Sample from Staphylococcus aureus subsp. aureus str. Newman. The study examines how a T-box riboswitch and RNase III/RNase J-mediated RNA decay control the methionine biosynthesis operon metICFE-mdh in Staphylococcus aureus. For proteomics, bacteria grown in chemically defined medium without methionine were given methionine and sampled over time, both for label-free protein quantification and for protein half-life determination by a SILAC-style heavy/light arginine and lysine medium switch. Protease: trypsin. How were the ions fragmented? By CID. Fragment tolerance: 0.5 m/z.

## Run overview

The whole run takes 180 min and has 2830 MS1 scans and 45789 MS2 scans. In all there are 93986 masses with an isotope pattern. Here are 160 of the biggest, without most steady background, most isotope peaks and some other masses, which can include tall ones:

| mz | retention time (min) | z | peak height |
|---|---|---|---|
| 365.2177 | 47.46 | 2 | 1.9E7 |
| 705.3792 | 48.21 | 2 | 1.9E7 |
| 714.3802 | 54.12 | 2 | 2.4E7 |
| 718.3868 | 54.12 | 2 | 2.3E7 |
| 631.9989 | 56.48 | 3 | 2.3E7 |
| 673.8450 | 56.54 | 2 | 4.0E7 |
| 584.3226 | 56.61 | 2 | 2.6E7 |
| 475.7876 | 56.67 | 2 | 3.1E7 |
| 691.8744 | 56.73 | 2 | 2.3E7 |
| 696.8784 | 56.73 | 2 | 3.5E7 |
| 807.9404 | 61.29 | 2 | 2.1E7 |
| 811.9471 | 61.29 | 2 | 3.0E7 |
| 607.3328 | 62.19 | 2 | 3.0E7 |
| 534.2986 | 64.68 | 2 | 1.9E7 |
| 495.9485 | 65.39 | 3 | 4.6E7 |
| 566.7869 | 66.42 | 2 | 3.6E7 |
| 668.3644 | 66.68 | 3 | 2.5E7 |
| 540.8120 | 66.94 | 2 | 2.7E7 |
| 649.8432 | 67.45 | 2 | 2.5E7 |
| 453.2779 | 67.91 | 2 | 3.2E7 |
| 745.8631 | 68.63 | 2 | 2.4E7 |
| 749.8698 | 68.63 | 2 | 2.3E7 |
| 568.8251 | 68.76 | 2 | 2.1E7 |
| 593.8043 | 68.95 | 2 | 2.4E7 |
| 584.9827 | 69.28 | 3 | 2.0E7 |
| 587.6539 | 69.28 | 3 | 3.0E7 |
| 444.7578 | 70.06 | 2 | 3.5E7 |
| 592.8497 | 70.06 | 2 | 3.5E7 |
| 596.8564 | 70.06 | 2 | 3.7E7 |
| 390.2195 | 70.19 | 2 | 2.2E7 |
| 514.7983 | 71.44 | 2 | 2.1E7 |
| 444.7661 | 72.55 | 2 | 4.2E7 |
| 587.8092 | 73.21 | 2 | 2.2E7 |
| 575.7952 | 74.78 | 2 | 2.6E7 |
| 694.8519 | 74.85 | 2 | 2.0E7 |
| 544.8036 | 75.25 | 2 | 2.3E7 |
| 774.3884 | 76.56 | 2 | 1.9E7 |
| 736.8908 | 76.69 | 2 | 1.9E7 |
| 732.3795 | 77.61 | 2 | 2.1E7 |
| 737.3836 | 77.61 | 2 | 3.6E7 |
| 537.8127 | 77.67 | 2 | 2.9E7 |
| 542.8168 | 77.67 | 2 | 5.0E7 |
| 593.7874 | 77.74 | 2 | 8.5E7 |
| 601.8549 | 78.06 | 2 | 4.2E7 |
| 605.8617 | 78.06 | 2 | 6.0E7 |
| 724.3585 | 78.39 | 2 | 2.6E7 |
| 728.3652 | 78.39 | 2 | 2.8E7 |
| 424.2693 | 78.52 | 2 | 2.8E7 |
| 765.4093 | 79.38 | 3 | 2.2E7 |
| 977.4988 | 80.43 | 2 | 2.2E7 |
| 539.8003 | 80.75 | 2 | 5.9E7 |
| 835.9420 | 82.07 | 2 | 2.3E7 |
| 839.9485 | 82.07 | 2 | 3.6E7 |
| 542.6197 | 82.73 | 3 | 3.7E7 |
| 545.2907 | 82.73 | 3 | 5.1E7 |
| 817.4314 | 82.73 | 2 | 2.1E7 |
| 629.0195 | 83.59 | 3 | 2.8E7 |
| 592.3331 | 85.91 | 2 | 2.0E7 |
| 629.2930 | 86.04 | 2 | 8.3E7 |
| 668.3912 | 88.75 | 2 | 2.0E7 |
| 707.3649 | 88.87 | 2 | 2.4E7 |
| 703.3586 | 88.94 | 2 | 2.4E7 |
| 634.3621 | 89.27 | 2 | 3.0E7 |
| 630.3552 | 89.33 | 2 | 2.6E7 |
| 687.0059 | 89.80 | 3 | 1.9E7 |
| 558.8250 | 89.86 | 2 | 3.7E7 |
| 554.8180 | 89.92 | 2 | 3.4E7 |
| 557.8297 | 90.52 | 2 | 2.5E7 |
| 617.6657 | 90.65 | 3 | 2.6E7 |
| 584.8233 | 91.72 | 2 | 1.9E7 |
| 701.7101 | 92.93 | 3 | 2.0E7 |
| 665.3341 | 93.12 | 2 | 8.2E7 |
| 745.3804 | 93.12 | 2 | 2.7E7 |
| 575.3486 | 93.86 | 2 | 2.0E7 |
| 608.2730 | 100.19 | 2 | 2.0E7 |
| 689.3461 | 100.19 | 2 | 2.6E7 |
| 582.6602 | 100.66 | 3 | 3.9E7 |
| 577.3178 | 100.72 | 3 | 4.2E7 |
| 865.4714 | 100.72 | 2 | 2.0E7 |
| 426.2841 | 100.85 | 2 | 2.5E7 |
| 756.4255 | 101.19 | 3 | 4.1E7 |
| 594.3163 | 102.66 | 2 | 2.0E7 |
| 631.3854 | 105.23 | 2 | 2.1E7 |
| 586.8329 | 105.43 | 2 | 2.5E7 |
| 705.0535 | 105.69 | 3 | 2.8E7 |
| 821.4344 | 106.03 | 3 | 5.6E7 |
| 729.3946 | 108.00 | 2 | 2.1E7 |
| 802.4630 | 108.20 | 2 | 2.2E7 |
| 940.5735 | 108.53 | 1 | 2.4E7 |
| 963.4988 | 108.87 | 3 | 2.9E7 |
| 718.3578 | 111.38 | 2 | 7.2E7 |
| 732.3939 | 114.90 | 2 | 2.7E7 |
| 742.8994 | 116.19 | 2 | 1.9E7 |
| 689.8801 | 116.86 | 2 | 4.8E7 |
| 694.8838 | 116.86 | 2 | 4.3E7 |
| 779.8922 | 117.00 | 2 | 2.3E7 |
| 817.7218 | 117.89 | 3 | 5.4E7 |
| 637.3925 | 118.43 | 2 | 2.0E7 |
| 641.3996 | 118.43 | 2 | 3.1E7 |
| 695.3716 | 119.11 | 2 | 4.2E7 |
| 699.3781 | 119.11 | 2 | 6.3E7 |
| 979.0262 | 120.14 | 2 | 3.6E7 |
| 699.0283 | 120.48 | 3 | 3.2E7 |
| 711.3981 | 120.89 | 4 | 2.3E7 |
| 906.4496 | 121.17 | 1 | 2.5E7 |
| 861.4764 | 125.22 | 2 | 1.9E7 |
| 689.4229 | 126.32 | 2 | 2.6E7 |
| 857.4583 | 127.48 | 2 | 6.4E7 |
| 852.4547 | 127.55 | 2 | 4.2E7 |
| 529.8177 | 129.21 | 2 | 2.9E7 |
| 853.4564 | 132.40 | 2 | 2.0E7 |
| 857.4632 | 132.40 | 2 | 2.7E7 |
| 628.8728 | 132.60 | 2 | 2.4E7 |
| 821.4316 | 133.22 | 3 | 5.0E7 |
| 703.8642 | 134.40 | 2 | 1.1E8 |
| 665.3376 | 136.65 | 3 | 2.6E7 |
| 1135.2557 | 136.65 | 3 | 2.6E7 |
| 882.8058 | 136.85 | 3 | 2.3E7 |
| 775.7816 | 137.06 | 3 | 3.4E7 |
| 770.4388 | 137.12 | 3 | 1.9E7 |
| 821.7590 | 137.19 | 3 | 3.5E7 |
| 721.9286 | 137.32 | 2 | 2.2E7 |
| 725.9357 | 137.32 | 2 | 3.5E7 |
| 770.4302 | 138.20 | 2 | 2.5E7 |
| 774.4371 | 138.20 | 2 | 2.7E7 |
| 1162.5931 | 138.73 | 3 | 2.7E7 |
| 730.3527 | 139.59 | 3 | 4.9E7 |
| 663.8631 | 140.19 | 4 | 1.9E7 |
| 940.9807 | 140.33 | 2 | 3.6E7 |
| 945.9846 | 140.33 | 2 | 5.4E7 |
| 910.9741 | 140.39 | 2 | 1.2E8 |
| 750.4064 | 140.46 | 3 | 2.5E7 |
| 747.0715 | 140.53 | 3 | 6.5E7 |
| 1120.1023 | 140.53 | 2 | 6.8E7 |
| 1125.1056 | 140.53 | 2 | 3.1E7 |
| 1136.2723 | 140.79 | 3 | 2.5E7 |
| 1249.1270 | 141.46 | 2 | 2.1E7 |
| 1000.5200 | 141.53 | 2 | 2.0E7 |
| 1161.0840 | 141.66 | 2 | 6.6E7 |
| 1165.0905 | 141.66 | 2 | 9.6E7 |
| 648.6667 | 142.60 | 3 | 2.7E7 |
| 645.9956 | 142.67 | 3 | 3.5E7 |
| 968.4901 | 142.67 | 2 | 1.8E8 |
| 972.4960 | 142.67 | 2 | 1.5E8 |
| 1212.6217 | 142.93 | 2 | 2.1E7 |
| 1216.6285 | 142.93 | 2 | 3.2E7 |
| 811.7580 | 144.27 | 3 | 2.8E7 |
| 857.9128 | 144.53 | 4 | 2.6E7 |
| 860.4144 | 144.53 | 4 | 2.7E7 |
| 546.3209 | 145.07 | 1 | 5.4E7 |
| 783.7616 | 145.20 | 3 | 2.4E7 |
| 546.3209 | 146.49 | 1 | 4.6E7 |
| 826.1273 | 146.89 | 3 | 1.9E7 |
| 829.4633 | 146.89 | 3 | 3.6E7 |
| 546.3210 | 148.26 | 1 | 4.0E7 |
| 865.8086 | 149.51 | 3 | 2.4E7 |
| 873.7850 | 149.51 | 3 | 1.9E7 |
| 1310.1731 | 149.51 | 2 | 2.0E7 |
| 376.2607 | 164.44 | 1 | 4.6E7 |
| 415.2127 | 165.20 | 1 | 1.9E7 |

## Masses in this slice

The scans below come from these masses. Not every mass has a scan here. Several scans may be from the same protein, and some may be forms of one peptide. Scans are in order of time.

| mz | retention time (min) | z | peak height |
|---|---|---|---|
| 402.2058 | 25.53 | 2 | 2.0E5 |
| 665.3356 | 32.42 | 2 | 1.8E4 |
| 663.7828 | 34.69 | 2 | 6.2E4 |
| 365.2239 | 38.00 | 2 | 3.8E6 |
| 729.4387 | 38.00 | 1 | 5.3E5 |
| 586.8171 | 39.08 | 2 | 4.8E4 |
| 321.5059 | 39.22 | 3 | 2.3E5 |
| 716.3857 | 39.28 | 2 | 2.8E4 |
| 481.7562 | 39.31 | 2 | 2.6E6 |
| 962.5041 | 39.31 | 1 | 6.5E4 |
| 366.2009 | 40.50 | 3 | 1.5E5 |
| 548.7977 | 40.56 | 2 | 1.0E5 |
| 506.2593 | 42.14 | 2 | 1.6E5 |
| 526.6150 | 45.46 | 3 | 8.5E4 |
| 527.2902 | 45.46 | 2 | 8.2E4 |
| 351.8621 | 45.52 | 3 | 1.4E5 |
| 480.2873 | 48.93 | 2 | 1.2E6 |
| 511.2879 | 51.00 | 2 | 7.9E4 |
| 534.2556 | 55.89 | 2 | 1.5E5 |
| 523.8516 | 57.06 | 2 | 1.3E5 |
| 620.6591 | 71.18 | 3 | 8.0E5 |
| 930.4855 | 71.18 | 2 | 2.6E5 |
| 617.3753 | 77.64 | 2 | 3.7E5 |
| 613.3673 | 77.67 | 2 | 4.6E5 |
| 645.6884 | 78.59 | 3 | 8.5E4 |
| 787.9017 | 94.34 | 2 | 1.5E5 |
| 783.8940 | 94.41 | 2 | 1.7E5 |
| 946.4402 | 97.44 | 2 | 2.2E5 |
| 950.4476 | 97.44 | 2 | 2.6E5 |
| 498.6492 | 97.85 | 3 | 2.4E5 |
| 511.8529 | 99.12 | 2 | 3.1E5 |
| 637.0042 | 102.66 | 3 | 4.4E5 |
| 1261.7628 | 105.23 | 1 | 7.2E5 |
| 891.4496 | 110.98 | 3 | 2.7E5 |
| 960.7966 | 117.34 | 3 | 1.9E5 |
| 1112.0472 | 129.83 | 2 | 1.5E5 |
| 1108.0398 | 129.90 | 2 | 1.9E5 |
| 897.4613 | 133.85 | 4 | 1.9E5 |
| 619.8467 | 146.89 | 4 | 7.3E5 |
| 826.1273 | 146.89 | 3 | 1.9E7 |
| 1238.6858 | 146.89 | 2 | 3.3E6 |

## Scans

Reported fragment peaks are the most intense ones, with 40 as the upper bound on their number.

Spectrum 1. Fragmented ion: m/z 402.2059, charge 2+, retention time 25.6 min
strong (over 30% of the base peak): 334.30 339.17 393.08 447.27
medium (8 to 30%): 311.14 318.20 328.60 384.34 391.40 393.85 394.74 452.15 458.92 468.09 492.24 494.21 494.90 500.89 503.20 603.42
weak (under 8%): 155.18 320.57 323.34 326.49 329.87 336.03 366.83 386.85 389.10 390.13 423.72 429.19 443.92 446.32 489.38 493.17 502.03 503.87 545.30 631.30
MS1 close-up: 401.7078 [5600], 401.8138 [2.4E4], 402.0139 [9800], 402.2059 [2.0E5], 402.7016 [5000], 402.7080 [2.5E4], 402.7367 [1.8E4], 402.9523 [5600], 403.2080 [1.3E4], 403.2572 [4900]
Best hit: EAGVEYK[Label:13C(6)15N(2)] (0.98)
From: Large ribosomal subunit protein uL10 (rplJ, A6QEJ1)
Matched peaks: y1 = 155.18, y2 = 318.20, y3 = 447.27, y5 = 603.42, y3-H2O = 429.19, b4-H2O = 339.17, b5-H2O = 468.09, b6-H2O = 631.30, parent-H2O++ = 393.08

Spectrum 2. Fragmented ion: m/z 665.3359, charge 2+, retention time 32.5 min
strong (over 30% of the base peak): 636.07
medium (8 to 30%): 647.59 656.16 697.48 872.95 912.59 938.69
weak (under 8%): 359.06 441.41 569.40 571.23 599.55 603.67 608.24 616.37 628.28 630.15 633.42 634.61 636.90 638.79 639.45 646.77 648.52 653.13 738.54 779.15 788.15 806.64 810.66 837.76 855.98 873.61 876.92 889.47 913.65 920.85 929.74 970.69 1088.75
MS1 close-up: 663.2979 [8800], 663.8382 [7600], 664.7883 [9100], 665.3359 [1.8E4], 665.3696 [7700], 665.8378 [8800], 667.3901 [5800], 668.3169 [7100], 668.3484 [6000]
Best hit: NGGYQIQQAQSK[Label:13C(6)15N(2)] (0.99)
From: DeoR family regulatory protein (NWMN_2213, A0A0H3KA23)
Matched peaks: y4 = 441.41, y5 = 569.40, y6 = 697.48, y7 = 810.66, y8 = 938.69, b6 = 633.42, b8 = 889.47, b10 = 1088.75, b6-NH3 = 616.37, parent-H2O++ = 656.16

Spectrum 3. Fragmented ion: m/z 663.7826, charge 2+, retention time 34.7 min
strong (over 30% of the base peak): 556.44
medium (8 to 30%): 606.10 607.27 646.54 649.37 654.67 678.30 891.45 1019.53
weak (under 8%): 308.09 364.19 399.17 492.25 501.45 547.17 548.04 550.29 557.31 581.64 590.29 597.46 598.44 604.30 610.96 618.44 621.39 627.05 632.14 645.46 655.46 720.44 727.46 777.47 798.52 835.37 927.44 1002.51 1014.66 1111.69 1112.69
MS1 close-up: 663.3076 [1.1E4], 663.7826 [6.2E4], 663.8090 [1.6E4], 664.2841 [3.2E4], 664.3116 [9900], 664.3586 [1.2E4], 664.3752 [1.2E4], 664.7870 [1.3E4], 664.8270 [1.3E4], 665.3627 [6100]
Best hit: FC[Carbamidomethyl]QNVADQGC[Carbamidomethyl]K (0.99)
From: UDP-N-acetylmuramoyl-L-alanyl-D-glutamate--L-lysine ligase (murE, P65479)
Matched peaks: y3 = 364.19, y4 = 492.25, y5 = 607.27, y6 = 678.30, y7 = 777.47, y8 = 891.45, y9 = 1019.53, b2 = 308.09, b4 = 550.29, b5 = 649.37, b6 = 720.44, b7 = 835.37, a5 = 621.39, parent-H2O++ = 654.67

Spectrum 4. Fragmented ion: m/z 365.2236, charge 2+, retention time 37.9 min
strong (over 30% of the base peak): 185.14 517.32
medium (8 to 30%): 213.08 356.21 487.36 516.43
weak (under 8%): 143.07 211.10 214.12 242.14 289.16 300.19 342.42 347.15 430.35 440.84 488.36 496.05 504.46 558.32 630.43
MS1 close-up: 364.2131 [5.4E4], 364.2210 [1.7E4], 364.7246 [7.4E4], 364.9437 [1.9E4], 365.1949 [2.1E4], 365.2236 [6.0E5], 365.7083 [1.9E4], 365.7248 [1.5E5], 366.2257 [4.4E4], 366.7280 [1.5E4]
Best hit: VISGFAK[Label:13C(6)15N(2)] (0.99)
From: Large ribosomal subunit protein uL10 (rplJ, A6QEJ1)
Matched peaks: y4 = 430.35, y5 = 517.32, y6 = 630.43, b2 = 213.08, a2 = 185.14

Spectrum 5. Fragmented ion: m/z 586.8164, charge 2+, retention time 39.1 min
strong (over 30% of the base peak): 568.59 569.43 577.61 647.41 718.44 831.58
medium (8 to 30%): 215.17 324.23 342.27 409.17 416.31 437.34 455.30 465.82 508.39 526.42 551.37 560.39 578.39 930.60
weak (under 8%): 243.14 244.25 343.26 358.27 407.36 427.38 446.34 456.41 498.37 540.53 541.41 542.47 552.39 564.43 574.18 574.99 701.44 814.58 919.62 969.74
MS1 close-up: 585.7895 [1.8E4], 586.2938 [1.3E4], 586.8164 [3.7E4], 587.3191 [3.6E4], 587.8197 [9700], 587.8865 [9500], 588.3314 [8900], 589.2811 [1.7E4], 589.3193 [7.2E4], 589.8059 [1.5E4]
Best hit: EIVIASNNQGK (0.99)
From: dITP/XTP pyrophosphatase (SAV1152, P64309)
Matched peaks: y4 = 446.34, y5 = 560.39, y6 = 647.41, y7 = 718.44, y8 = 831.58, y8++ = 416.31, y9 = 930.60, y9++ = 465.82, b2 = 243.14, b3 = 342.27, b4 = 455.30, b5 = 526.42, b9 = 969.74, y7-NH3 = 701.44, y8-NH3 = 814.58, y8-H2O++ = 407.36, b4-H2O = 437.34, b5-H2O = 508.39, a2 = 215.17, a4 = 427.38, a5 = 498.37, b3-H2O or y6++ = 324.23, parent-H2O++ = 577.61, b4 iso1 = 456.41

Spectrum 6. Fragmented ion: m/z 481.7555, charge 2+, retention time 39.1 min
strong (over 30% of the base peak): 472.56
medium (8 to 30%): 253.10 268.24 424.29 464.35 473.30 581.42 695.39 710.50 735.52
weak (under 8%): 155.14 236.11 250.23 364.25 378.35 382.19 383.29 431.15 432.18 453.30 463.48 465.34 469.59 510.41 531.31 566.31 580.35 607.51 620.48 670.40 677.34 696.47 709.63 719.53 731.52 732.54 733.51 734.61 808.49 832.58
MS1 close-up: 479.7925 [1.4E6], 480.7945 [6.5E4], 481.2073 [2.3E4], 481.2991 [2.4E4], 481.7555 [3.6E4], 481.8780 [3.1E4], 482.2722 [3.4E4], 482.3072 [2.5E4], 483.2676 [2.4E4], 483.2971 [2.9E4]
Best hit: DHEALEIK[Label:13C(6)15N(2)] (0.99)
From: Large ribosomal subunit protein uL10 (rplJ, A6QEJ1)
Matched peaks: y1 = 155.14, y2 = 268.24, y4 = 510.41, y5 = 581.42, y6 = 710.50, y7++ = 424.29, b2 = 253.10, b3 = 382.19, b4 = 453.30, b5 = 566.31, b6 = 695.39, b7 = 808.49, y2-H2O = 250.23, b2-NH3 = 236.11, b3-H2O = 364.25, b6-H2O = 677.34, parent-H2O++ = 472.56, b6 iso1 = 696.47

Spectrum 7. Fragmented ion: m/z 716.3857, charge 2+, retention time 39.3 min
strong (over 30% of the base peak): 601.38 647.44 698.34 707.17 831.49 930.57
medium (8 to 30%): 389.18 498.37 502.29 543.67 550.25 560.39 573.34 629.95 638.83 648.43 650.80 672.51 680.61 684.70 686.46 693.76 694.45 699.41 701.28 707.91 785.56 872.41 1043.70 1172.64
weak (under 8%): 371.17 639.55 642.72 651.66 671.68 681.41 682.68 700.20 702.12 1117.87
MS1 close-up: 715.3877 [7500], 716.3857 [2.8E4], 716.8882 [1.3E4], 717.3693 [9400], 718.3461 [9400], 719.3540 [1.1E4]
Relative to scan 5, this peptide measures about 259.14 Da heavier. Shared peaks include scan 5's y5, y6, y8 and y9. Moved by the same mass: scan 5's b2 to 502.29 (b4 here), b3 to 601.38 (b5 here), b5 to 785.56 (b7 here).
Best hit: MKEIVIASNNQGK (0.99)
From: dITP/XTP pyrophosphatase (SAV1152, P64309)
Matched peaks: y5 = 560.39, y6 = 647.44, y8 = 831.49, y9 = 930.57, y10 = 1043.70, y11 = 1172.64, b3 = 389.18, b4 = 502.29, b5 = 601.38, b7 = 785.56, b8 = 872.41, y7-NH3 = 701.28, b3-H2O = 371.17, a5 = 573.34, a6 = 686.46, parent-H2O++ = 707.17, y6 iso1 = 648.43, y7-NH3 iso1 = 702.12

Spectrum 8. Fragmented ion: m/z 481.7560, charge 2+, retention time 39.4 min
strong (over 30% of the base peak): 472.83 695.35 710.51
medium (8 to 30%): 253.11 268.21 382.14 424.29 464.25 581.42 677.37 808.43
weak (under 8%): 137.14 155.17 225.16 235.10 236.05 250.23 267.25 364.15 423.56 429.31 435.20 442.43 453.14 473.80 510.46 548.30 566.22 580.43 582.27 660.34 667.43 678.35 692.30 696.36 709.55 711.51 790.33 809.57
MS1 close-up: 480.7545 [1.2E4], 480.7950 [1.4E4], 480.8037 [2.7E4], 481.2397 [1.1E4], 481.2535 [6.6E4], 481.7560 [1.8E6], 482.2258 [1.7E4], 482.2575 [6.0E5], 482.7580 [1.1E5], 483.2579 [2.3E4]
The same precursor as scan 6 and at about the same time. The peaks in common include that scan's b6, b7, y1, y2, y4, y5, y6 and y7++.
Best hit: DHEALEIK[Label:13C(6)15N(2)] (0.99)
From: Large ribosomal subunit protein uL10 (rplJ, A6QEJ1)
Matched peaks: y1 = 155.17, y2 = 268.21, y4 = 510.46, y5 = 581.42, y6 = 710.51, y7++ = 424.29, b2 = 253.11, b3 = 382.14, b4 = 453.14, b5 = 566.22, b6 = 695.35, b7 = 808.43, y1-H2O = 137.14, y2-H2O = 250.23, b2-H2O = 235.10, b3-H2O = 364.15, b4-H2O = 435.20, b5-H2O = 548.30, b6-H2O = 677.37, a2 = 225.16, a6 = 667.43, parent-H2O++ = 472.83, y5 iso1 = 582.27, b6 iso1 = 696.36, y6 iso1 = 711.51, b7 iso1 = 809.57

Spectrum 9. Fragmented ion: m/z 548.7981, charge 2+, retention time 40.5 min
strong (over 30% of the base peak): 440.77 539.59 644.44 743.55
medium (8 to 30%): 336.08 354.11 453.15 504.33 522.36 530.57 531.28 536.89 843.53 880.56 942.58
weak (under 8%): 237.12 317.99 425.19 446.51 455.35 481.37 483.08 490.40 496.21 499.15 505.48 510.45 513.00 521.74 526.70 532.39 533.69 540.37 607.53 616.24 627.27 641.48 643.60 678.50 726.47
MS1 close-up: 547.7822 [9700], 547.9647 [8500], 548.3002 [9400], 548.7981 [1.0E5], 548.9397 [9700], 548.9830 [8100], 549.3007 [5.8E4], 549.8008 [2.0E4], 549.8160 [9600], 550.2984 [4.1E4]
Best hit: SEHVYNLVK[Label:13C(6)15N(2)] (0.99)
From: NADPH-dependent oxidoreductase (NWMN_0373, A0A0H3KED1)
Matched peaks: y4 = 481.37, y5 = 644.44, y6 = 743.55, y7 = 880.56, y7++ = 440.77, b3 = 354.11, b4 = 453.15, b5 = 616.24, b7 = 843.53, b8 = 942.58, y2-NH3 = 237.12, y6-NH3 = 726.47, b3-H2O = 336.08, parent-H2O++ = 539.59

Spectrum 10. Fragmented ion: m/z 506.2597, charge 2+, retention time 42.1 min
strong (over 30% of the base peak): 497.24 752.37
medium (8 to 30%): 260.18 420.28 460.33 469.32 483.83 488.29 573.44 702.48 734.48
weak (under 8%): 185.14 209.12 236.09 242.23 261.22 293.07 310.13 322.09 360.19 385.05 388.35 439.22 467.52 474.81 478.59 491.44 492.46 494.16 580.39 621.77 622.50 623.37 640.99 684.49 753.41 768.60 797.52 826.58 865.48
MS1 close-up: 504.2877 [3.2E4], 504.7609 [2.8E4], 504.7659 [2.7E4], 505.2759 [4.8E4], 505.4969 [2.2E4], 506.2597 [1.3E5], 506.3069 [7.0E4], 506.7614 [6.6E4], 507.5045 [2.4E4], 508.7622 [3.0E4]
Best hit: [Carbamidomethyl]-DHEALEIK (0.90)
From: Large ribosomal subunit protein uL10 (rplJ, A6QEJ1)
Matched peaks: y2 = 260.18, y5 = 573.44, y6 = 702.48, y7++ = 420.28, b2 = 310.13, b3 = 439.22, b5 = 623.37, b6 = 752.37, b7 = 865.48, y2-H2O = 242.23, y6-H2O = 684.49, b6-H2O = 734.48, parent-H2O++ = 497.24, b6 iso1 = 753.41

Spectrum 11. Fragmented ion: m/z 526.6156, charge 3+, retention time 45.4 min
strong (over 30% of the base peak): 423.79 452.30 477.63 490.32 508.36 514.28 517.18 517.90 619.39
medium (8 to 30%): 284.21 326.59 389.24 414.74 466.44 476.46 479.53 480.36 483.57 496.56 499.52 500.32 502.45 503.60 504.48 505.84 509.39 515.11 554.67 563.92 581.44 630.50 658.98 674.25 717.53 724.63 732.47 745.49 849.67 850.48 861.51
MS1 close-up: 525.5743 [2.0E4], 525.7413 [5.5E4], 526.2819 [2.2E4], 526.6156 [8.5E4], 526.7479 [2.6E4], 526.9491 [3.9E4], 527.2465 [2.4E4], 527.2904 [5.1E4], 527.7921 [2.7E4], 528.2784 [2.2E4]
Best hit: VAR[Label:13C(6)15N(4)]DEK[Label:13C(6)15N(2)]ELETGFR[Label:13C(6)15N(4)] (0.99)
From: Biotin carboxylase (QU38_09300, A0AA40JNC2)
Matched peaks: y3 = 389.24, y4 = 490.32, y5 = 619.39, y6 = 732.47, y7 = 861.51, y8++ = 499.52, y9++ = 563.92, b4 = 452.30, b5 = 581.44, b6 = 717.53, b7++ = 423.79, b8++ = 480.36, b7-H2O++ or y10+++ = 414.74

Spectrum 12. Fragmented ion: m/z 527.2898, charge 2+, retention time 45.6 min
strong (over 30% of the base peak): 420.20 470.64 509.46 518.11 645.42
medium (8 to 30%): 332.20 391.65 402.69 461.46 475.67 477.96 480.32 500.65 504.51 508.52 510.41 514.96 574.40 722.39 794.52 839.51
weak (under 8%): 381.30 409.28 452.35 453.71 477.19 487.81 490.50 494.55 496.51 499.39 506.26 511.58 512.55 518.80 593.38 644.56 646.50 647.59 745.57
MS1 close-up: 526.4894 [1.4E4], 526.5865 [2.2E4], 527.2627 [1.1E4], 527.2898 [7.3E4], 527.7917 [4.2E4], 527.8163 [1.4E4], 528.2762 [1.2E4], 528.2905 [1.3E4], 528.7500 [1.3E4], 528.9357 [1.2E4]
Best hit: LTGHAIEFR[Label:13C(6)15N(4)] (0.99)
From: Biotin carboxylase (QU38_09300, A0AA40JNC2)
Matched peaks: y2 = 332.20, y4 = 574.40, y5 = 645.42, y7 = 839.51, y7++ = 420.20, y8++ = 470.64, b4 = 409.28, b5 = 480.32, b6 = 593.38, b7 = 722.39, a4 = 381.30, a5 = 452.35, parent-H2O++ = 518.11, y5 iso1 = 646.50

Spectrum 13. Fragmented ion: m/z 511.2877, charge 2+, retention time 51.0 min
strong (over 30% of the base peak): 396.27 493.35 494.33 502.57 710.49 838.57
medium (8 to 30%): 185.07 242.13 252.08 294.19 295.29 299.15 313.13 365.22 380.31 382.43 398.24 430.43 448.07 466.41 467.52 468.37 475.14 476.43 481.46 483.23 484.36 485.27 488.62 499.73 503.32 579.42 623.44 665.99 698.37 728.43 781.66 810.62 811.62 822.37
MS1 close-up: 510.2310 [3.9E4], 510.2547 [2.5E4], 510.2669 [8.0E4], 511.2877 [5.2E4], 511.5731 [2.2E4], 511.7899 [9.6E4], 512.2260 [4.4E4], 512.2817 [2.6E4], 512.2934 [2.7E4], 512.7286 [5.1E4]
Best hit: unassigned

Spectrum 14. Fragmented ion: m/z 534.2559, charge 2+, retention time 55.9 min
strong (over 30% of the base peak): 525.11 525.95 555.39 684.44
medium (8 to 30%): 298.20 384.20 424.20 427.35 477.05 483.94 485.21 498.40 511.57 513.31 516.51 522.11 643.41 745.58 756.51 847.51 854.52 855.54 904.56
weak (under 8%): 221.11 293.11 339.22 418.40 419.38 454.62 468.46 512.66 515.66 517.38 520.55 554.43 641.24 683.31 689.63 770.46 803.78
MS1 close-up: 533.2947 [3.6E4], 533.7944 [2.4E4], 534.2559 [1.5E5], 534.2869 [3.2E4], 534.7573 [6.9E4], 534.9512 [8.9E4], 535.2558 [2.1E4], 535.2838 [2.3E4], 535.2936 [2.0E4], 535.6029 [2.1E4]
Best hit: YGYEGAELR[Label:13C(6)15N(4)] (0.99)
From: Uncharacterized protein (NWMN_1294, A0A0H3K8H2)
Matched peaks: y2 = 298.20, y3 = 427.35, y4 = 498.40, y5 = 555.39, y6 = 684.44, y7 = 847.51, y7++ = 424.20, y8 = 904.56, b2 = 221.11, b3 = 384.20, b4 = 513.31, b6 = 641.24, b7 = 770.46, parent-H2O++ = 525.11

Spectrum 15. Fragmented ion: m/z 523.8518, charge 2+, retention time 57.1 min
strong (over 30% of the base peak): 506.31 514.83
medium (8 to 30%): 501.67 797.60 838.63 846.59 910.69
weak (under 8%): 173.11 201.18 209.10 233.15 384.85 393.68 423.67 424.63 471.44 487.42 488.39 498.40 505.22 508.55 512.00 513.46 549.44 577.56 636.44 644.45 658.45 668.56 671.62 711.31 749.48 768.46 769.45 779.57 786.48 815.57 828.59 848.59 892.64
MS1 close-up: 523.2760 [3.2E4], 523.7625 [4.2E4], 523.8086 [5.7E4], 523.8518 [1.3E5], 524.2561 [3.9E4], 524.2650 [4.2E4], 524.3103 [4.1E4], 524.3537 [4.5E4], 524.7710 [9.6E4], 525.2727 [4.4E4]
Best hit: K[Label:13C(6)15N(2)]IGYPVIIK[Label:13C(6)15N(2)] (0.98)
From: Biotin carboxylase (QU38_09300, A0AA40JNC2)
Matched peaks: y5 = 577.56, y7 = 797.60, y8 = 910.69, b7 = 779.57, b8 = 892.64, b5-H2O = 549.44, parent-H2O++ = 514.83

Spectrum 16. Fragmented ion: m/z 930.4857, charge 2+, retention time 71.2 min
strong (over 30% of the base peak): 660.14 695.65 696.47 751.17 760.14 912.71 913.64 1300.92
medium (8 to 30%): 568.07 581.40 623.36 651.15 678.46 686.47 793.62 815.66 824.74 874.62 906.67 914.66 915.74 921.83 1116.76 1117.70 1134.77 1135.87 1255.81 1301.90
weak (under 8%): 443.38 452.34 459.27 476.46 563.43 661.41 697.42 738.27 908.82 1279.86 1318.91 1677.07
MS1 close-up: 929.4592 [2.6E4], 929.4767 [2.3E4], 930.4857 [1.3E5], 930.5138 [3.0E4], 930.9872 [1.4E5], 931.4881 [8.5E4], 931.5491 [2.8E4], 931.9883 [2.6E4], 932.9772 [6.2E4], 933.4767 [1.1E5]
Best hit: LVEEAPSPILDDETR[Label:13C(6)15N(4)]R[Label:13C(6)15N(4)] (0.99)
From: Biotin carboxylase (QU38_09300, A0AA40JNC2)
Matched peaks: y3 = 452.34, y4 = 581.40, y9 = 1134.77, y9++ = 568.07, y11 = 1318.91, y11++ = 660.14, y12++ = 695.65, y13++ = 760.14, y14++ = 824.74, b12 = 1279.86, y4-H2O = 563.43, y5-H2O = 678.46, y12-H2O++ = 686.47, y13-H2O++ = 751.17, y14-H2O++ = 815.66, a4 = 443.38

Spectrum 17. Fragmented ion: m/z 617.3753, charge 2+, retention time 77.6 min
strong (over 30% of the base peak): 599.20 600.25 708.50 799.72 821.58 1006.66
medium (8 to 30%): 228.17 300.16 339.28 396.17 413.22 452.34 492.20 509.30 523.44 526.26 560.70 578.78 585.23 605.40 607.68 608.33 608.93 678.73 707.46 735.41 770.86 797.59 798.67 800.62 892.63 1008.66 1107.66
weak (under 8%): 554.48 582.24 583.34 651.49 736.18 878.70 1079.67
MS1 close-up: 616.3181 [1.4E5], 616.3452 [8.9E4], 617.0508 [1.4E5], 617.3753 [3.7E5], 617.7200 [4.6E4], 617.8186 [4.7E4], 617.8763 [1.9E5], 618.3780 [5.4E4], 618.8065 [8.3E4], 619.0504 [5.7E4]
Best hit: INNALGQALLAK[Label:13C(6)15N(2)] (0.95)
From: Tryptophan synthase beta chain (trpB, A6QGS4)
Matched peaks: y3 = 339.28, y4 = 452.34, y5 = 523.44, y6 = 651.49, y7 = 708.50, y8 = 821.58, y9 = 892.63, y10 = 1006.66, b2 = 228.17, b4 = 413.22, b5 = 526.26, b6 = 583.34, b10 = 1008.66, b11 = 1079.67, b4-NH3 = 396.17, b5-NH3 = 509.30, b9-NH3 = 878.70, parent-H2O++ = 608.33

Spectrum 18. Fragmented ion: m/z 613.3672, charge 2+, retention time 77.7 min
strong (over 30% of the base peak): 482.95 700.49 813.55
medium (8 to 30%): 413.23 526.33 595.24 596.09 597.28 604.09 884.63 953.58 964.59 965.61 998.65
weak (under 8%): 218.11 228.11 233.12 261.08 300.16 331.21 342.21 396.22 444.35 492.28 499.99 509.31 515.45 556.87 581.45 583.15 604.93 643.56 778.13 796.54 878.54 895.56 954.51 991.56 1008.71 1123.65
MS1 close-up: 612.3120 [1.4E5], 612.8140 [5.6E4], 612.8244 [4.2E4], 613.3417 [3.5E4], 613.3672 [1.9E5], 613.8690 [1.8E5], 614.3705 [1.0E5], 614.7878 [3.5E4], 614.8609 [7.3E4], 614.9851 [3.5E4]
Against scan 17, the neutral mass is about 8.02 Da lighter. Recurring here: that scan's b2, b4, b5 and b10. Moved by the same mass: scan 17's y3 to 331.21, y4 to 444.35, y5 to 515.45, y6 to 643.56, y7 to 700.49.
Best hit: INNALGQALLAK (0.95)
From: Tryptophan synthase beta chain (trpB, A6QGS4)
Matched peaks: y2 = 218.11, y3 = 331.21, y4 = 444.35, y5 = 515.45, y6 = 643.56, y7 = 700.49, y8 = 813.55, y9 = 884.63, y10 = 998.65, y10++ = 499.99, y11++ = 556.87, b2 = 228.11, b3 = 342.21, b4 = 413.23, b5 = 526.33, b9 = 895.56, b10 = 1008.71, y8-NH3 = 796.54, b4-NH3 = 396.22, b5-NH3 = 509.31, b9-NH3 = 878.54, b10-NH3 = 991.56, parent-H2O++ = 604.09

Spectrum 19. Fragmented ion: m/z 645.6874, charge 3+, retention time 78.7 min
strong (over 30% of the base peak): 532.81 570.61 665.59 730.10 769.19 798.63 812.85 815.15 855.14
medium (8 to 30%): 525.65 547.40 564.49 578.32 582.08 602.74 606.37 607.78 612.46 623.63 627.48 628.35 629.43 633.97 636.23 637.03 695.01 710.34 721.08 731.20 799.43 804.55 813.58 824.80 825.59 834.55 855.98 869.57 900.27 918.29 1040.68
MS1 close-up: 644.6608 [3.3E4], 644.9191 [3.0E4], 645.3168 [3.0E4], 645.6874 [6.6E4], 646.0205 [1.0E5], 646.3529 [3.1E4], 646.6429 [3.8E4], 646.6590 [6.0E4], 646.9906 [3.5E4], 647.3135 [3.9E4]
Best hit: LIIHEPTRDEAIMAGIR (0.99)
From: Biotin carboxylase (QU38_09300, A0AA40JNC2)
Matched peaks: y5 = 547.40, y12++ = 665.59, y13++ = 730.10, y14++ = 798.63, y14+++ = 532.81, y15++ = 855.14, y15+++ = 570.61, b5 = 606.37, b7 = 804.55, b10++ = 602.74, b12++ = 695.01, b15++ = 824.80

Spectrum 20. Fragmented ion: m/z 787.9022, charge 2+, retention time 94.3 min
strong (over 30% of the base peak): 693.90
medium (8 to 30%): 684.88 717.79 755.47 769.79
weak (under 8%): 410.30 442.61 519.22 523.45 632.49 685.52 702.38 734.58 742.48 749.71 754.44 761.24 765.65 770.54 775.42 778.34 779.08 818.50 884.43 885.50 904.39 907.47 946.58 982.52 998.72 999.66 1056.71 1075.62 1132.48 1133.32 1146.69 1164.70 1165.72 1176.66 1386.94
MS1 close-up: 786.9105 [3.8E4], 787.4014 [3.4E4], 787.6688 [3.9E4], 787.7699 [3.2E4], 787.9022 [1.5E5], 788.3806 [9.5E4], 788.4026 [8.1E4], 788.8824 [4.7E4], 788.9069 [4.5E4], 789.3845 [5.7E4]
Best hit: STPLTEQWINSYK[Label:13C(6)15N(2)] (0.99)
From: Uncharacterized protein (NWMN_2386, A0A0H3KIS6)
Matched peaks: y4 = 519.22, y5 = 632.49, y6 = 818.50, y7 = 946.58, y8 = 1075.62, y9 = 1176.66, y11 = 1386.94, y11++ = 693.90, b9 = 1056.71, y11-H2O++ = 684.88, parent-H2O++ = 779.08

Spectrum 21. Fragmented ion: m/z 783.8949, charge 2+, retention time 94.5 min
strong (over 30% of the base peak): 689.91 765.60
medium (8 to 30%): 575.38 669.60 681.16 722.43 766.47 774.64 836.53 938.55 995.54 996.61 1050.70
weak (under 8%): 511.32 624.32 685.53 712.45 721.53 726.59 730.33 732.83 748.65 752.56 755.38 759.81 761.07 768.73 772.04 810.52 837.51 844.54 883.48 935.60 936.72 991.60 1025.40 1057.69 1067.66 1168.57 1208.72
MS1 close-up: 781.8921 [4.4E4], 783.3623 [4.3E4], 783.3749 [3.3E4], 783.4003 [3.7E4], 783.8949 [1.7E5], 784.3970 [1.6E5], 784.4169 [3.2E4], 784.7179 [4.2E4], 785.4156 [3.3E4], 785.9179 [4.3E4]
Against scan 20, this peptide measures about 8.01 Da lighter. Shifted by that mass: that scan's y4 to 511.32, y5 to 624.32, y6 to 810.52, y7 to 938.55, y8 to 1067.66.
Best hit: STPLTEQWINSYK (0.99)
From: Uncharacterized protein (NWMN_2386, A0A0H3KIS6)
Matched peaks: y4 = 511.32, y5 = 624.32, y6 = 810.52, y7 = 938.55, y8 = 1067.66, y9 = 1168.57, y11++ = 689.91, y11-H2O++ = 681.16

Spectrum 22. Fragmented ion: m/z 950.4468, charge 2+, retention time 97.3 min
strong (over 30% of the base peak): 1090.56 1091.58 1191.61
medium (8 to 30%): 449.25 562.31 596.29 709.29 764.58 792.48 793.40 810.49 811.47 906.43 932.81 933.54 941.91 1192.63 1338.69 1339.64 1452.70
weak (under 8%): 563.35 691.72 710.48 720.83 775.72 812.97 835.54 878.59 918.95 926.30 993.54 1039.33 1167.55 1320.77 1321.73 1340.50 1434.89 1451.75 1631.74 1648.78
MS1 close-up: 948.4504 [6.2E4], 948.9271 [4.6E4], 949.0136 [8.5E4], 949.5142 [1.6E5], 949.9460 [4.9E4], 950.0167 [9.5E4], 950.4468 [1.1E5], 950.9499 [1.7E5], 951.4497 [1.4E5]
Best hit: ADYVIFTPDNPANDDPK[Label:13C(6)15N(2)] (0.99)
From: UDP-N-acetylmuramoyl-L-alanyl-D-glutamate--L-lysine ligase (murE, P65479)
Matched peaks: y5 = 596.29, y7 = 764.58, y8 = 878.59, y9 = 993.54, y10 = 1090.56, y11 = 1191.61, y12 = 1338.69, y13 = 1451.75, b4 = 449.25, b5 = 562.31, b6 = 709.29, b7 = 810.49, b15 = 1648.78, y12-H2O = 1320.77, b7-H2O = 792.48, b15-NH3 = 1631.74, b5 iso1 = 563.35, b6 iso1 = 710.48, b7-H2O iso1 = 793.40, b7 iso1 = 811.47, y10 iso1 = 1091.58, y11 iso1 = 1192.63, y12 iso1 = 1339.64

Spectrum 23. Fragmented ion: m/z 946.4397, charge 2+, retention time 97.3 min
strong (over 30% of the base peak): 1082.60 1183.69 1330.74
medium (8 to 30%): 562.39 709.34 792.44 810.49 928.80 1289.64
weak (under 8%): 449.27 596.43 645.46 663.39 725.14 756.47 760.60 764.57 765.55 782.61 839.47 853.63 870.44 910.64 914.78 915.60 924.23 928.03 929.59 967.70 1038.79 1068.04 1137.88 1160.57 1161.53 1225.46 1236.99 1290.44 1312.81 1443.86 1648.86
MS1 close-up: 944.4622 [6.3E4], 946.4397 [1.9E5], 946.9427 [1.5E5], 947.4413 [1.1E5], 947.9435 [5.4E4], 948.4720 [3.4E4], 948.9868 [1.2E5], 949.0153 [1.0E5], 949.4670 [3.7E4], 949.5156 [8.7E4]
Relative to scan 22, the neutral mass is about 8.01 Da lighter. The peaks in common include scan 22's b4, b5, b6, b7 and b15. Moved by the same mass: scan 22's y7 to 756.47, y8 to 870.44, y10 to 1082.60, y11 to 1183.69, y12 to 1330.74.
Best hit: ADYVIFTPDNPANDDPK (0.99)
From: UDP-N-acetylmuramoyl-L-alanyl-D-glutamate--L-lysine ligase (murE, P65479)
Matched peaks: y7 = 756.47, y8 = 870.44, y10 = 1082.60, y11 = 1183.69, y12 = 1330.74, y13 = 1443.86, b4 = 449.27, b5 = 562.39, b6 = 709.34, b7 = 810.49, b15 = 1648.86, y12-H2O = 1312.81, b7-H2O = 792.44, a7 = 782.61

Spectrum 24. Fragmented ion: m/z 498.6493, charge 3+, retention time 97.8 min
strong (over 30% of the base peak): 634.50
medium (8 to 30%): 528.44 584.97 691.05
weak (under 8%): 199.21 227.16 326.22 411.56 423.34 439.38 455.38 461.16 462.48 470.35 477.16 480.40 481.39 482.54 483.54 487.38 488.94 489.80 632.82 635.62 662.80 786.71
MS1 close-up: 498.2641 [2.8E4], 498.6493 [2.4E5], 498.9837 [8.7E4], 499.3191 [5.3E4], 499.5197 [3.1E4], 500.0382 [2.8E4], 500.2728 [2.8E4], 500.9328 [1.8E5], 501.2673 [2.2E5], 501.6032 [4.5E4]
Best hit: ILVLGVLPAKDIDK (0.90)
From: Alanine racemase (alr, A6QIR5) (or a close relative)
Matched peaks: y10++ = 528.44, y11++ = 584.97, y12++ = 634.50, y13++ = 691.05, b2 = 227.16, b3 = 326.22, a2 = 199.21

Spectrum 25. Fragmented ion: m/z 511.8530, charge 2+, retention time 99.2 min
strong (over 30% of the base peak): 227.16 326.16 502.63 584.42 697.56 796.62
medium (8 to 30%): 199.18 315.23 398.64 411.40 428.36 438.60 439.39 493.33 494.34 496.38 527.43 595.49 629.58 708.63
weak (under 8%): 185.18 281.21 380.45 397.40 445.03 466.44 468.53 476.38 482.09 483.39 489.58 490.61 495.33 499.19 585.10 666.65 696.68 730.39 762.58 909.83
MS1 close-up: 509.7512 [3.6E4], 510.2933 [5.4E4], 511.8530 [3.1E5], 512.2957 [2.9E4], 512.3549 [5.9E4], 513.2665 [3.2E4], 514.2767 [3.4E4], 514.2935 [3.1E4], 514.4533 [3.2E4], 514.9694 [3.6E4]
Best hit: ILVLGVLPAK (0.99)
From: Alanine racemase (alr, A6QIR5) (or a close relative)
Matched peaks: y3 = 315.23, y4 = 428.36, y5 = 527.43, y6 = 584.42, y7 = 697.56, y8 = 796.62, b2 = 227.16, b3 = 326.16, b4 = 439.39, b5 = 496.38, b6 = 595.49, b7 = 708.63, a2 = 199.18, a4 = 411.40, parent-H2O++ = 502.63

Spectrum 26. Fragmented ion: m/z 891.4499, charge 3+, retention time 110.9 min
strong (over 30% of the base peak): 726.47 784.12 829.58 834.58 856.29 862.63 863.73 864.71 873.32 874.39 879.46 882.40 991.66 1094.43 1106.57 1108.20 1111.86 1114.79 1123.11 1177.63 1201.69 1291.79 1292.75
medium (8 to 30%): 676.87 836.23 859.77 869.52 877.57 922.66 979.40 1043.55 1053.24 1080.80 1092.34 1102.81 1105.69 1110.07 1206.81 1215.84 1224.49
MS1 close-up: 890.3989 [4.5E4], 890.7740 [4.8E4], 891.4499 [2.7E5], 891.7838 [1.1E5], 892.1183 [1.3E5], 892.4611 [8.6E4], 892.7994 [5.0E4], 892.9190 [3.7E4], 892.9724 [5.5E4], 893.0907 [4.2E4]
Best hit: K[Label:13C(6)15N(2)]SDEPIALTYDETGTDVNFGALTAK[Label:13C(6)15N(2)] (0.60)
From: Probable malate:quinone oxidoreductase 1 (mqo1, P65421), if the peptide is right
Matched peaks: y8 = 829.58, y10 = 1043.55, y12 = 1201.69, b8 = 862.63, b16++ = 873.32, b17++ = 922.66, b18++ = 979.40, b19++ = 1053.24, b12-H2O++ = 676.87

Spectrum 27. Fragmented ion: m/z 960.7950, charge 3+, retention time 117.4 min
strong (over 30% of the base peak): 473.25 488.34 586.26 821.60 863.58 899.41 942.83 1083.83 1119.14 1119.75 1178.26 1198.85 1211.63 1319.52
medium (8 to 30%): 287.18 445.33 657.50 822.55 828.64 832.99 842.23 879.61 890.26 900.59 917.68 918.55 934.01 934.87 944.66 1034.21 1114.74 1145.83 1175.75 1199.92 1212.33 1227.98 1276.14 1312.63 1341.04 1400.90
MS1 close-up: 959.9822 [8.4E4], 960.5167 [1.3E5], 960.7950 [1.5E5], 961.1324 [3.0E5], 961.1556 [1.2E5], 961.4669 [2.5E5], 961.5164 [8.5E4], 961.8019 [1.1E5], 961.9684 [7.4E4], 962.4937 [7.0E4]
Best hit: GTVSGEIADGKYGENGFGYDPIFYVPK (0.90)
From: dITP/XTP pyrophosphatase (SAV1152, P64309)
Matched peaks: y7 = 863.58, y10 = 1198.85, y19++ = 1083.83, y20++ = 1119.14, y21++ = 1175.75, b17++ = 842.23, b22++ = 1114.74, b25++ = 1319.52, y4-H2O = 488.34, b17-H2O++ = 832.99, y10 iso1 = 1199.92

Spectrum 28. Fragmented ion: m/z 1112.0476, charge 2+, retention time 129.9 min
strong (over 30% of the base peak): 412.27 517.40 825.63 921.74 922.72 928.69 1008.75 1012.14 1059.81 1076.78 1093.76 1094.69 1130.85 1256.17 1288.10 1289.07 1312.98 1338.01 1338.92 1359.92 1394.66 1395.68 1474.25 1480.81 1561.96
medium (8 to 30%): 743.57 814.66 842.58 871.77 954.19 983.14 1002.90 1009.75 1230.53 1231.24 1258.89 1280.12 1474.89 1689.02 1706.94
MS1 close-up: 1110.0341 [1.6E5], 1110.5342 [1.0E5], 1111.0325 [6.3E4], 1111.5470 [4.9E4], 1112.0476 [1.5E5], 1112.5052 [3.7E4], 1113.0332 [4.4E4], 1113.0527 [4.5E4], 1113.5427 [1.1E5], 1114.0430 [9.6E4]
Best hit: VTFENASDTQAMNALINFTK[Label:13C(6)15N(2)] (0.99)
From: Tryptophan synthase beta chain (trpB, A6QGS4)
Matched peaks: y4 = 517.40, y6 = 743.57, y7 = 814.66, y8 = 928.69, y9 = 1059.81, y10 = 1130.85, y11 = 1258.89, y12 = 1359.92, y13 = 1474.89, y14 = 1561.96, y18++ = 1012.14, b10 = 1093.76, b14 = 1480.81, b16 = 1706.94, b16-H2O = 1689.02

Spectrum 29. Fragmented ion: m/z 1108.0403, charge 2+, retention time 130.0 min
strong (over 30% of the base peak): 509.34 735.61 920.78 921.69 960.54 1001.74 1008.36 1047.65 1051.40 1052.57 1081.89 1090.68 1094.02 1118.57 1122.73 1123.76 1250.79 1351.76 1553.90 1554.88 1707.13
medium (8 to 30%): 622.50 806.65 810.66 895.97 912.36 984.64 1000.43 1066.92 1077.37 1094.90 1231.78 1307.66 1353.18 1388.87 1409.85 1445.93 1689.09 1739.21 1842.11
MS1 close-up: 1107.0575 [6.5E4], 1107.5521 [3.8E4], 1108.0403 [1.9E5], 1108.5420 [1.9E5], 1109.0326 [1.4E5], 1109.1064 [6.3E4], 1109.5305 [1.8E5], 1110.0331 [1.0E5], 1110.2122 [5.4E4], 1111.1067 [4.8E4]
Against scan 28, this peptide measures about 8.01 Da lighter. The peaks in common include that scan's b16. Shifted by that mass: scan 28's y4 to 509.34, y6 to 735.61, y7 to 806.65, y8 to 920.78, y9 to 1051.40.
Best hit: VTFENASDTQAMNALINFTK (0.99)
From: Tryptophan synthase beta chain (trpB, A6QGS4)
Matched peaks: y4 = 509.34, y5 = 622.50, y6 = 735.61, y7 = 806.65, y8 = 920.78, y9 = 1051.40, y10 = 1122.73, y11 = 1250.79, y12 = 1351.76, y14 = 1553.90, y16 = 1739.21, y18++ = 1008.36, b13 = 1409.85, b16 = 1707.13, b16-H2O = 1689.09, y8 iso1 = 921.69, y9 iso1 = 1052.57, y10 iso1 = 1123.76, y14 iso1 = 1554.88

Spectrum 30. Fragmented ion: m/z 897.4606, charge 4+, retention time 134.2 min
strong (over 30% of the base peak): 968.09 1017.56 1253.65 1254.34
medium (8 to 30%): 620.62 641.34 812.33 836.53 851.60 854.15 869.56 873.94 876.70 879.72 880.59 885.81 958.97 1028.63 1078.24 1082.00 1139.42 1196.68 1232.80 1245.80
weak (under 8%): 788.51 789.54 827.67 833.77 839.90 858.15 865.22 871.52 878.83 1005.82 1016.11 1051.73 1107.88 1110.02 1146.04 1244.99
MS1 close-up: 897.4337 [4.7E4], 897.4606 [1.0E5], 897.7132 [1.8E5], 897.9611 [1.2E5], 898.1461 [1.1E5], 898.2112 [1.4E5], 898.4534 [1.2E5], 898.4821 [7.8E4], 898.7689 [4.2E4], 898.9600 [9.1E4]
Best hit: unassigned

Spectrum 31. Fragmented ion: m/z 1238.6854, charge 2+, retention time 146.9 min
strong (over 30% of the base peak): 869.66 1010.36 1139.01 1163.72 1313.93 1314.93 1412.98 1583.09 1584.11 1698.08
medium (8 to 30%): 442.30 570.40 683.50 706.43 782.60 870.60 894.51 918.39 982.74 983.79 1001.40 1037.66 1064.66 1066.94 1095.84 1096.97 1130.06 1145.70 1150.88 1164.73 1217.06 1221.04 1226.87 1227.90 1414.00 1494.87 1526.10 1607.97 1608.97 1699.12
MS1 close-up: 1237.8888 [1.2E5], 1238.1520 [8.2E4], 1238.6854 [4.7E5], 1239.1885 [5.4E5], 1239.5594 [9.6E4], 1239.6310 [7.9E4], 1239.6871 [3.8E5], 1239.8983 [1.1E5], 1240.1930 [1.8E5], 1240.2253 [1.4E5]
Best hit: TVGSLPSHDGLVSMLLSVLQAPVR (0.99)
From: Large ribosomal subunit protein uL10 (rplJ, A6QEJ1)
Matched peaks: y4 = 442.30, y5 = 570.40, y6 = 683.50, y7 = 782.60, y8 = 869.66, y9 = 982.74, y10 = 1095.84, y11 = 1226.87, y12 = 1313.93, y13 = 1412.98, y14 = 1526.10, y15 = 1583.09, y16 = 1698.08, y17++ = 918.39, y19++ = 1010.36, y20++ = 1066.94, y22++ = 1139.01, b9 = 894.51, b11 = 1064.66, b12 = 1163.72, b15 = 1494.87, b16 = 1607.97, y19-H2O++ = 1001.40, b12-H2O = 1145.70, y8 iso1 = 870.60, y9 iso1 = 983.79, y10 iso1 = 1096.97, b12 iso1 = 1164.73, y11 iso1 = 1227.90, y12 iso1 = 1314.93, y13 iso1 = 1414.00, y15 iso1 = 1584.11, b16 iso1 = 1608.97, y16 iso1 = 1699.12

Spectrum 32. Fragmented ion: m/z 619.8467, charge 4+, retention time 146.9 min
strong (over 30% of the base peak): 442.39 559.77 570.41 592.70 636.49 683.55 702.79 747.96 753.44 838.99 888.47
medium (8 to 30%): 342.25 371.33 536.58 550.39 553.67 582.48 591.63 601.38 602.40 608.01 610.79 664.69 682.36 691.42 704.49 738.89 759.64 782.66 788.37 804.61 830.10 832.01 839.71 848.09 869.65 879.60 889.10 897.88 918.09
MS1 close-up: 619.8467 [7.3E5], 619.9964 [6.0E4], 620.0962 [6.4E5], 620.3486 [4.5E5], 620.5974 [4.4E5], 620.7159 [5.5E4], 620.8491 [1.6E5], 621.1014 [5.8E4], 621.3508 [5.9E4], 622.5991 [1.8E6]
Same neutral mass as scan 31, in a different charge state and at about the same time. Shared peaks include that scan's y4, y5, y6, y7, y8 and y17++.
Best hit: TVGSLPSHDGLVSMLLSVLQAPVR (0.90)
From: Large ribosomal subunit protein uL10 (rplJ, A6QEJ1)
Matched peaks: y3 = 371.33, y4 = 442.39, y5 = 570.41, y6 = 683.55, y7 = 782.66, y8 = 869.65, y17++ = 918.09, b12++ = 582.48, b14++ = 691.42, b15++ = 747.96, b16++ = 804.61, b17++ = 848.09, b18++ = 897.88

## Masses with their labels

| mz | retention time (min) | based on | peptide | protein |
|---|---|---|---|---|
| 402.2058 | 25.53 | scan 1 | EAGVEYK[Label:13C(6)15N(2)] | rplJ |
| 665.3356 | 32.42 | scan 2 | NGGYQIQQAQSK[Label:13C(6)15N(2)] | DeoR family regulatory protein (A0A0H3KA23) |
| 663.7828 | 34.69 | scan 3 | FC[Carbamidomethyl]QNVADQGC[Carbamidomethyl]K | murE |
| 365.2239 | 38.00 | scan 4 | VISGFAK[Label:13C(6)15N(2)] | rplJ |
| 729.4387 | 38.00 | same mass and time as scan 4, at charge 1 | VISGFAK[Label:13C(6)15N(2)] | rplJ |
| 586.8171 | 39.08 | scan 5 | EIVIASNNQGK | SAV1152 |
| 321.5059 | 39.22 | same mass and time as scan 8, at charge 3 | DHEALEIK[Label:13C(6)15N(2)] | rplJ |
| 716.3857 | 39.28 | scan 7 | MKEIVIASNNQGK | SAV1152 |
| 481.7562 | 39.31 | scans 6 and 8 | DHEALEIK[Label:13C(6)15N(2)] | rplJ |
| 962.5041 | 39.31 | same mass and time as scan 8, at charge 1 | DHEALEIK[Label:13C(6)15N(2)] | rplJ |
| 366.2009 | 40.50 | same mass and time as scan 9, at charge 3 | SEHVYNLVK[Label:13C(6)15N(2)] | NADPH-dependent oxidoreductase (A0A0H3KED1) |
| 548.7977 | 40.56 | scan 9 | SEHVYNLVK[Label:13C(6)15N(2)] | NADPH-dependent oxidoreductase (A0A0H3KED1) |
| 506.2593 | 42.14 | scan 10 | [Carbamidomethyl]-DHEALEIK | rplJ |
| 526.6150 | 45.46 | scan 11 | VAR[Label:13C(6)15N(4)]DEK[Label:13C(6)15N(2)]ELETGFR[Label:13C(6)15N(4)] | Biotin carboxylase (A0AA40JNC2) |
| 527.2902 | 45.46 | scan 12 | LTGHAIEFR[Label:13C(6)15N(4)] | Biotin carboxylase (A0AA40JNC2) |
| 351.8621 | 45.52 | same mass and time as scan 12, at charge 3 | LTGHAIEFR[Label:13C(6)15N(4)] | Biotin carboxylase (A0AA40JNC2) |
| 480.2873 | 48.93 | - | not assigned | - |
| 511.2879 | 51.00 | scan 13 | not assigned | - |
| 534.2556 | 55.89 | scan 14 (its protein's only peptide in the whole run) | YGYEGAELR[Label:13C(6)15N(4)] | Uncharacterized protein (A0A0H3K8H2) (rests on one peptide) |
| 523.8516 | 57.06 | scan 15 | K[Label:13C(6)15N(2)]IGYPVIIK[Label:13C(6)15N(2)] | Biotin carboxylase (A0AA40JNC2) |
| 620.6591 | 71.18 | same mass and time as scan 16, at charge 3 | LVEEAPSPILDDETR[Label:13C(6)15N(4)]R[Label:13C(6)15N(4)] | Biotin carboxylase (A0AA40JNC2) |
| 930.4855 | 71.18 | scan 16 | LVEEAPSPILDDETR[Label:13C(6)15N(4)]R[Label:13C(6)15N(4)] | Biotin carboxylase (A0AA40JNC2) |
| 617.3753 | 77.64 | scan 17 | INNALGQALLAK[Label:13C(6)15N(2)] | trpB |
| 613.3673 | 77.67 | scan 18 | INNALGQALLAK | trpB |
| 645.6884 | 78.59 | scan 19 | LIIHEPTRDEAIMAGIR | Biotin carboxylase (A0AA40JNC2) |
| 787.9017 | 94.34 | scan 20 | STPLTEQWINSYK[Label:13C(6)15N(2)] | Uncharacterized protein (A0A0H3KIS6) |
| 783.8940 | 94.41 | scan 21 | STPLTEQWINSYK | Uncharacterized protein (A0A0H3KIS6) |
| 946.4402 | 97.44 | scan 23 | ADYVIFTPDNPANDDPK | murE |
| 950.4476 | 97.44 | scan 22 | ADYVIFTPDNPANDDPK[Label:13C(6)15N(2)] | murE |
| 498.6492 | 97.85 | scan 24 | ILVLGVLPAKDIDK | alr (or a close relative) |
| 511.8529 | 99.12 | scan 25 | ILVLGVLPAK | alr (or a close relative) |
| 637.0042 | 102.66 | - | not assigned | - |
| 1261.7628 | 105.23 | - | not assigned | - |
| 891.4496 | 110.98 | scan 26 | K[Label:13C(6)15N(2)]SDEPIALTYDETGTDVNFGALTAK[Label:13C(6)15N(2)] (uncertain) | mqo1, if the peptide is right |
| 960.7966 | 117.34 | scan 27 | GTVSGEIADGKYGENGFGYDPIFYVPK | SAV1152 |
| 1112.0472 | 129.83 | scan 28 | VTFENASDTQAMNALINFTK[Label:13C(6)15N(2)] | trpB |
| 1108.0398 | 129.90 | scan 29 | VTFENASDTQAMNALINFTK | trpB |
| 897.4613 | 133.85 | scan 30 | not assigned | - |
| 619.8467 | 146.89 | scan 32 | TVGSLPSHDGLVSMLLSVLQAPVR | rplJ |
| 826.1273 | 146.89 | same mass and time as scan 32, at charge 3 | TVGSLPSHDGLVSMLLSVLQAPVR | rplJ |
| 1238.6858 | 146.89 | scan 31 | TVGSLPSHDGLVSMLLSVLQAPVR | rplJ |

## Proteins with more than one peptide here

- Scans 1, 4, 6, 8, 10, 31 and 32: 4 peptides of Large ribosomal subunit protein uL10 (rplJ, A6QEJ1). These scans cover residues 47-53, 95-109 and 125-148 of its 166 residues.
- Scans 3, 22 and 23: 2 peptides of UDP-N-acetylmuramoyl-L-alanyl-D-glutamate--L-lysine ligase (murE, P65479). These scans cover residues 52-62 and 398-414 of its 494 residues.
- Scans 5, 7 and 27: 3 peptides of dITP/XTP pyrophosphatase (SAV1152, P64309). These scans cover residues 1-13 and 133-159 of its 195 residues.
- Scans 11, 12, 15, 16 and 19: 5 peptides of Biotin carboxylase (QU38_09300, A0AA40JNC2). These scans cover residues 149-157, 169-181, 237-252, 330-338 and 389-405 of its 451 residues.
- Scans 17, 18, 28 and 29: 2 peptides of Tryptophan synthase beta chain (trpB, A6QGS4). These scans cover residues 95-106 and 328-347 of its 404 residues.
- Scans 24 and 25: 2 peptides of Alanine racemase (alr, A6QIR5). These scans cover residues 82-95 of its 382 residues. Each could also come from a close relative.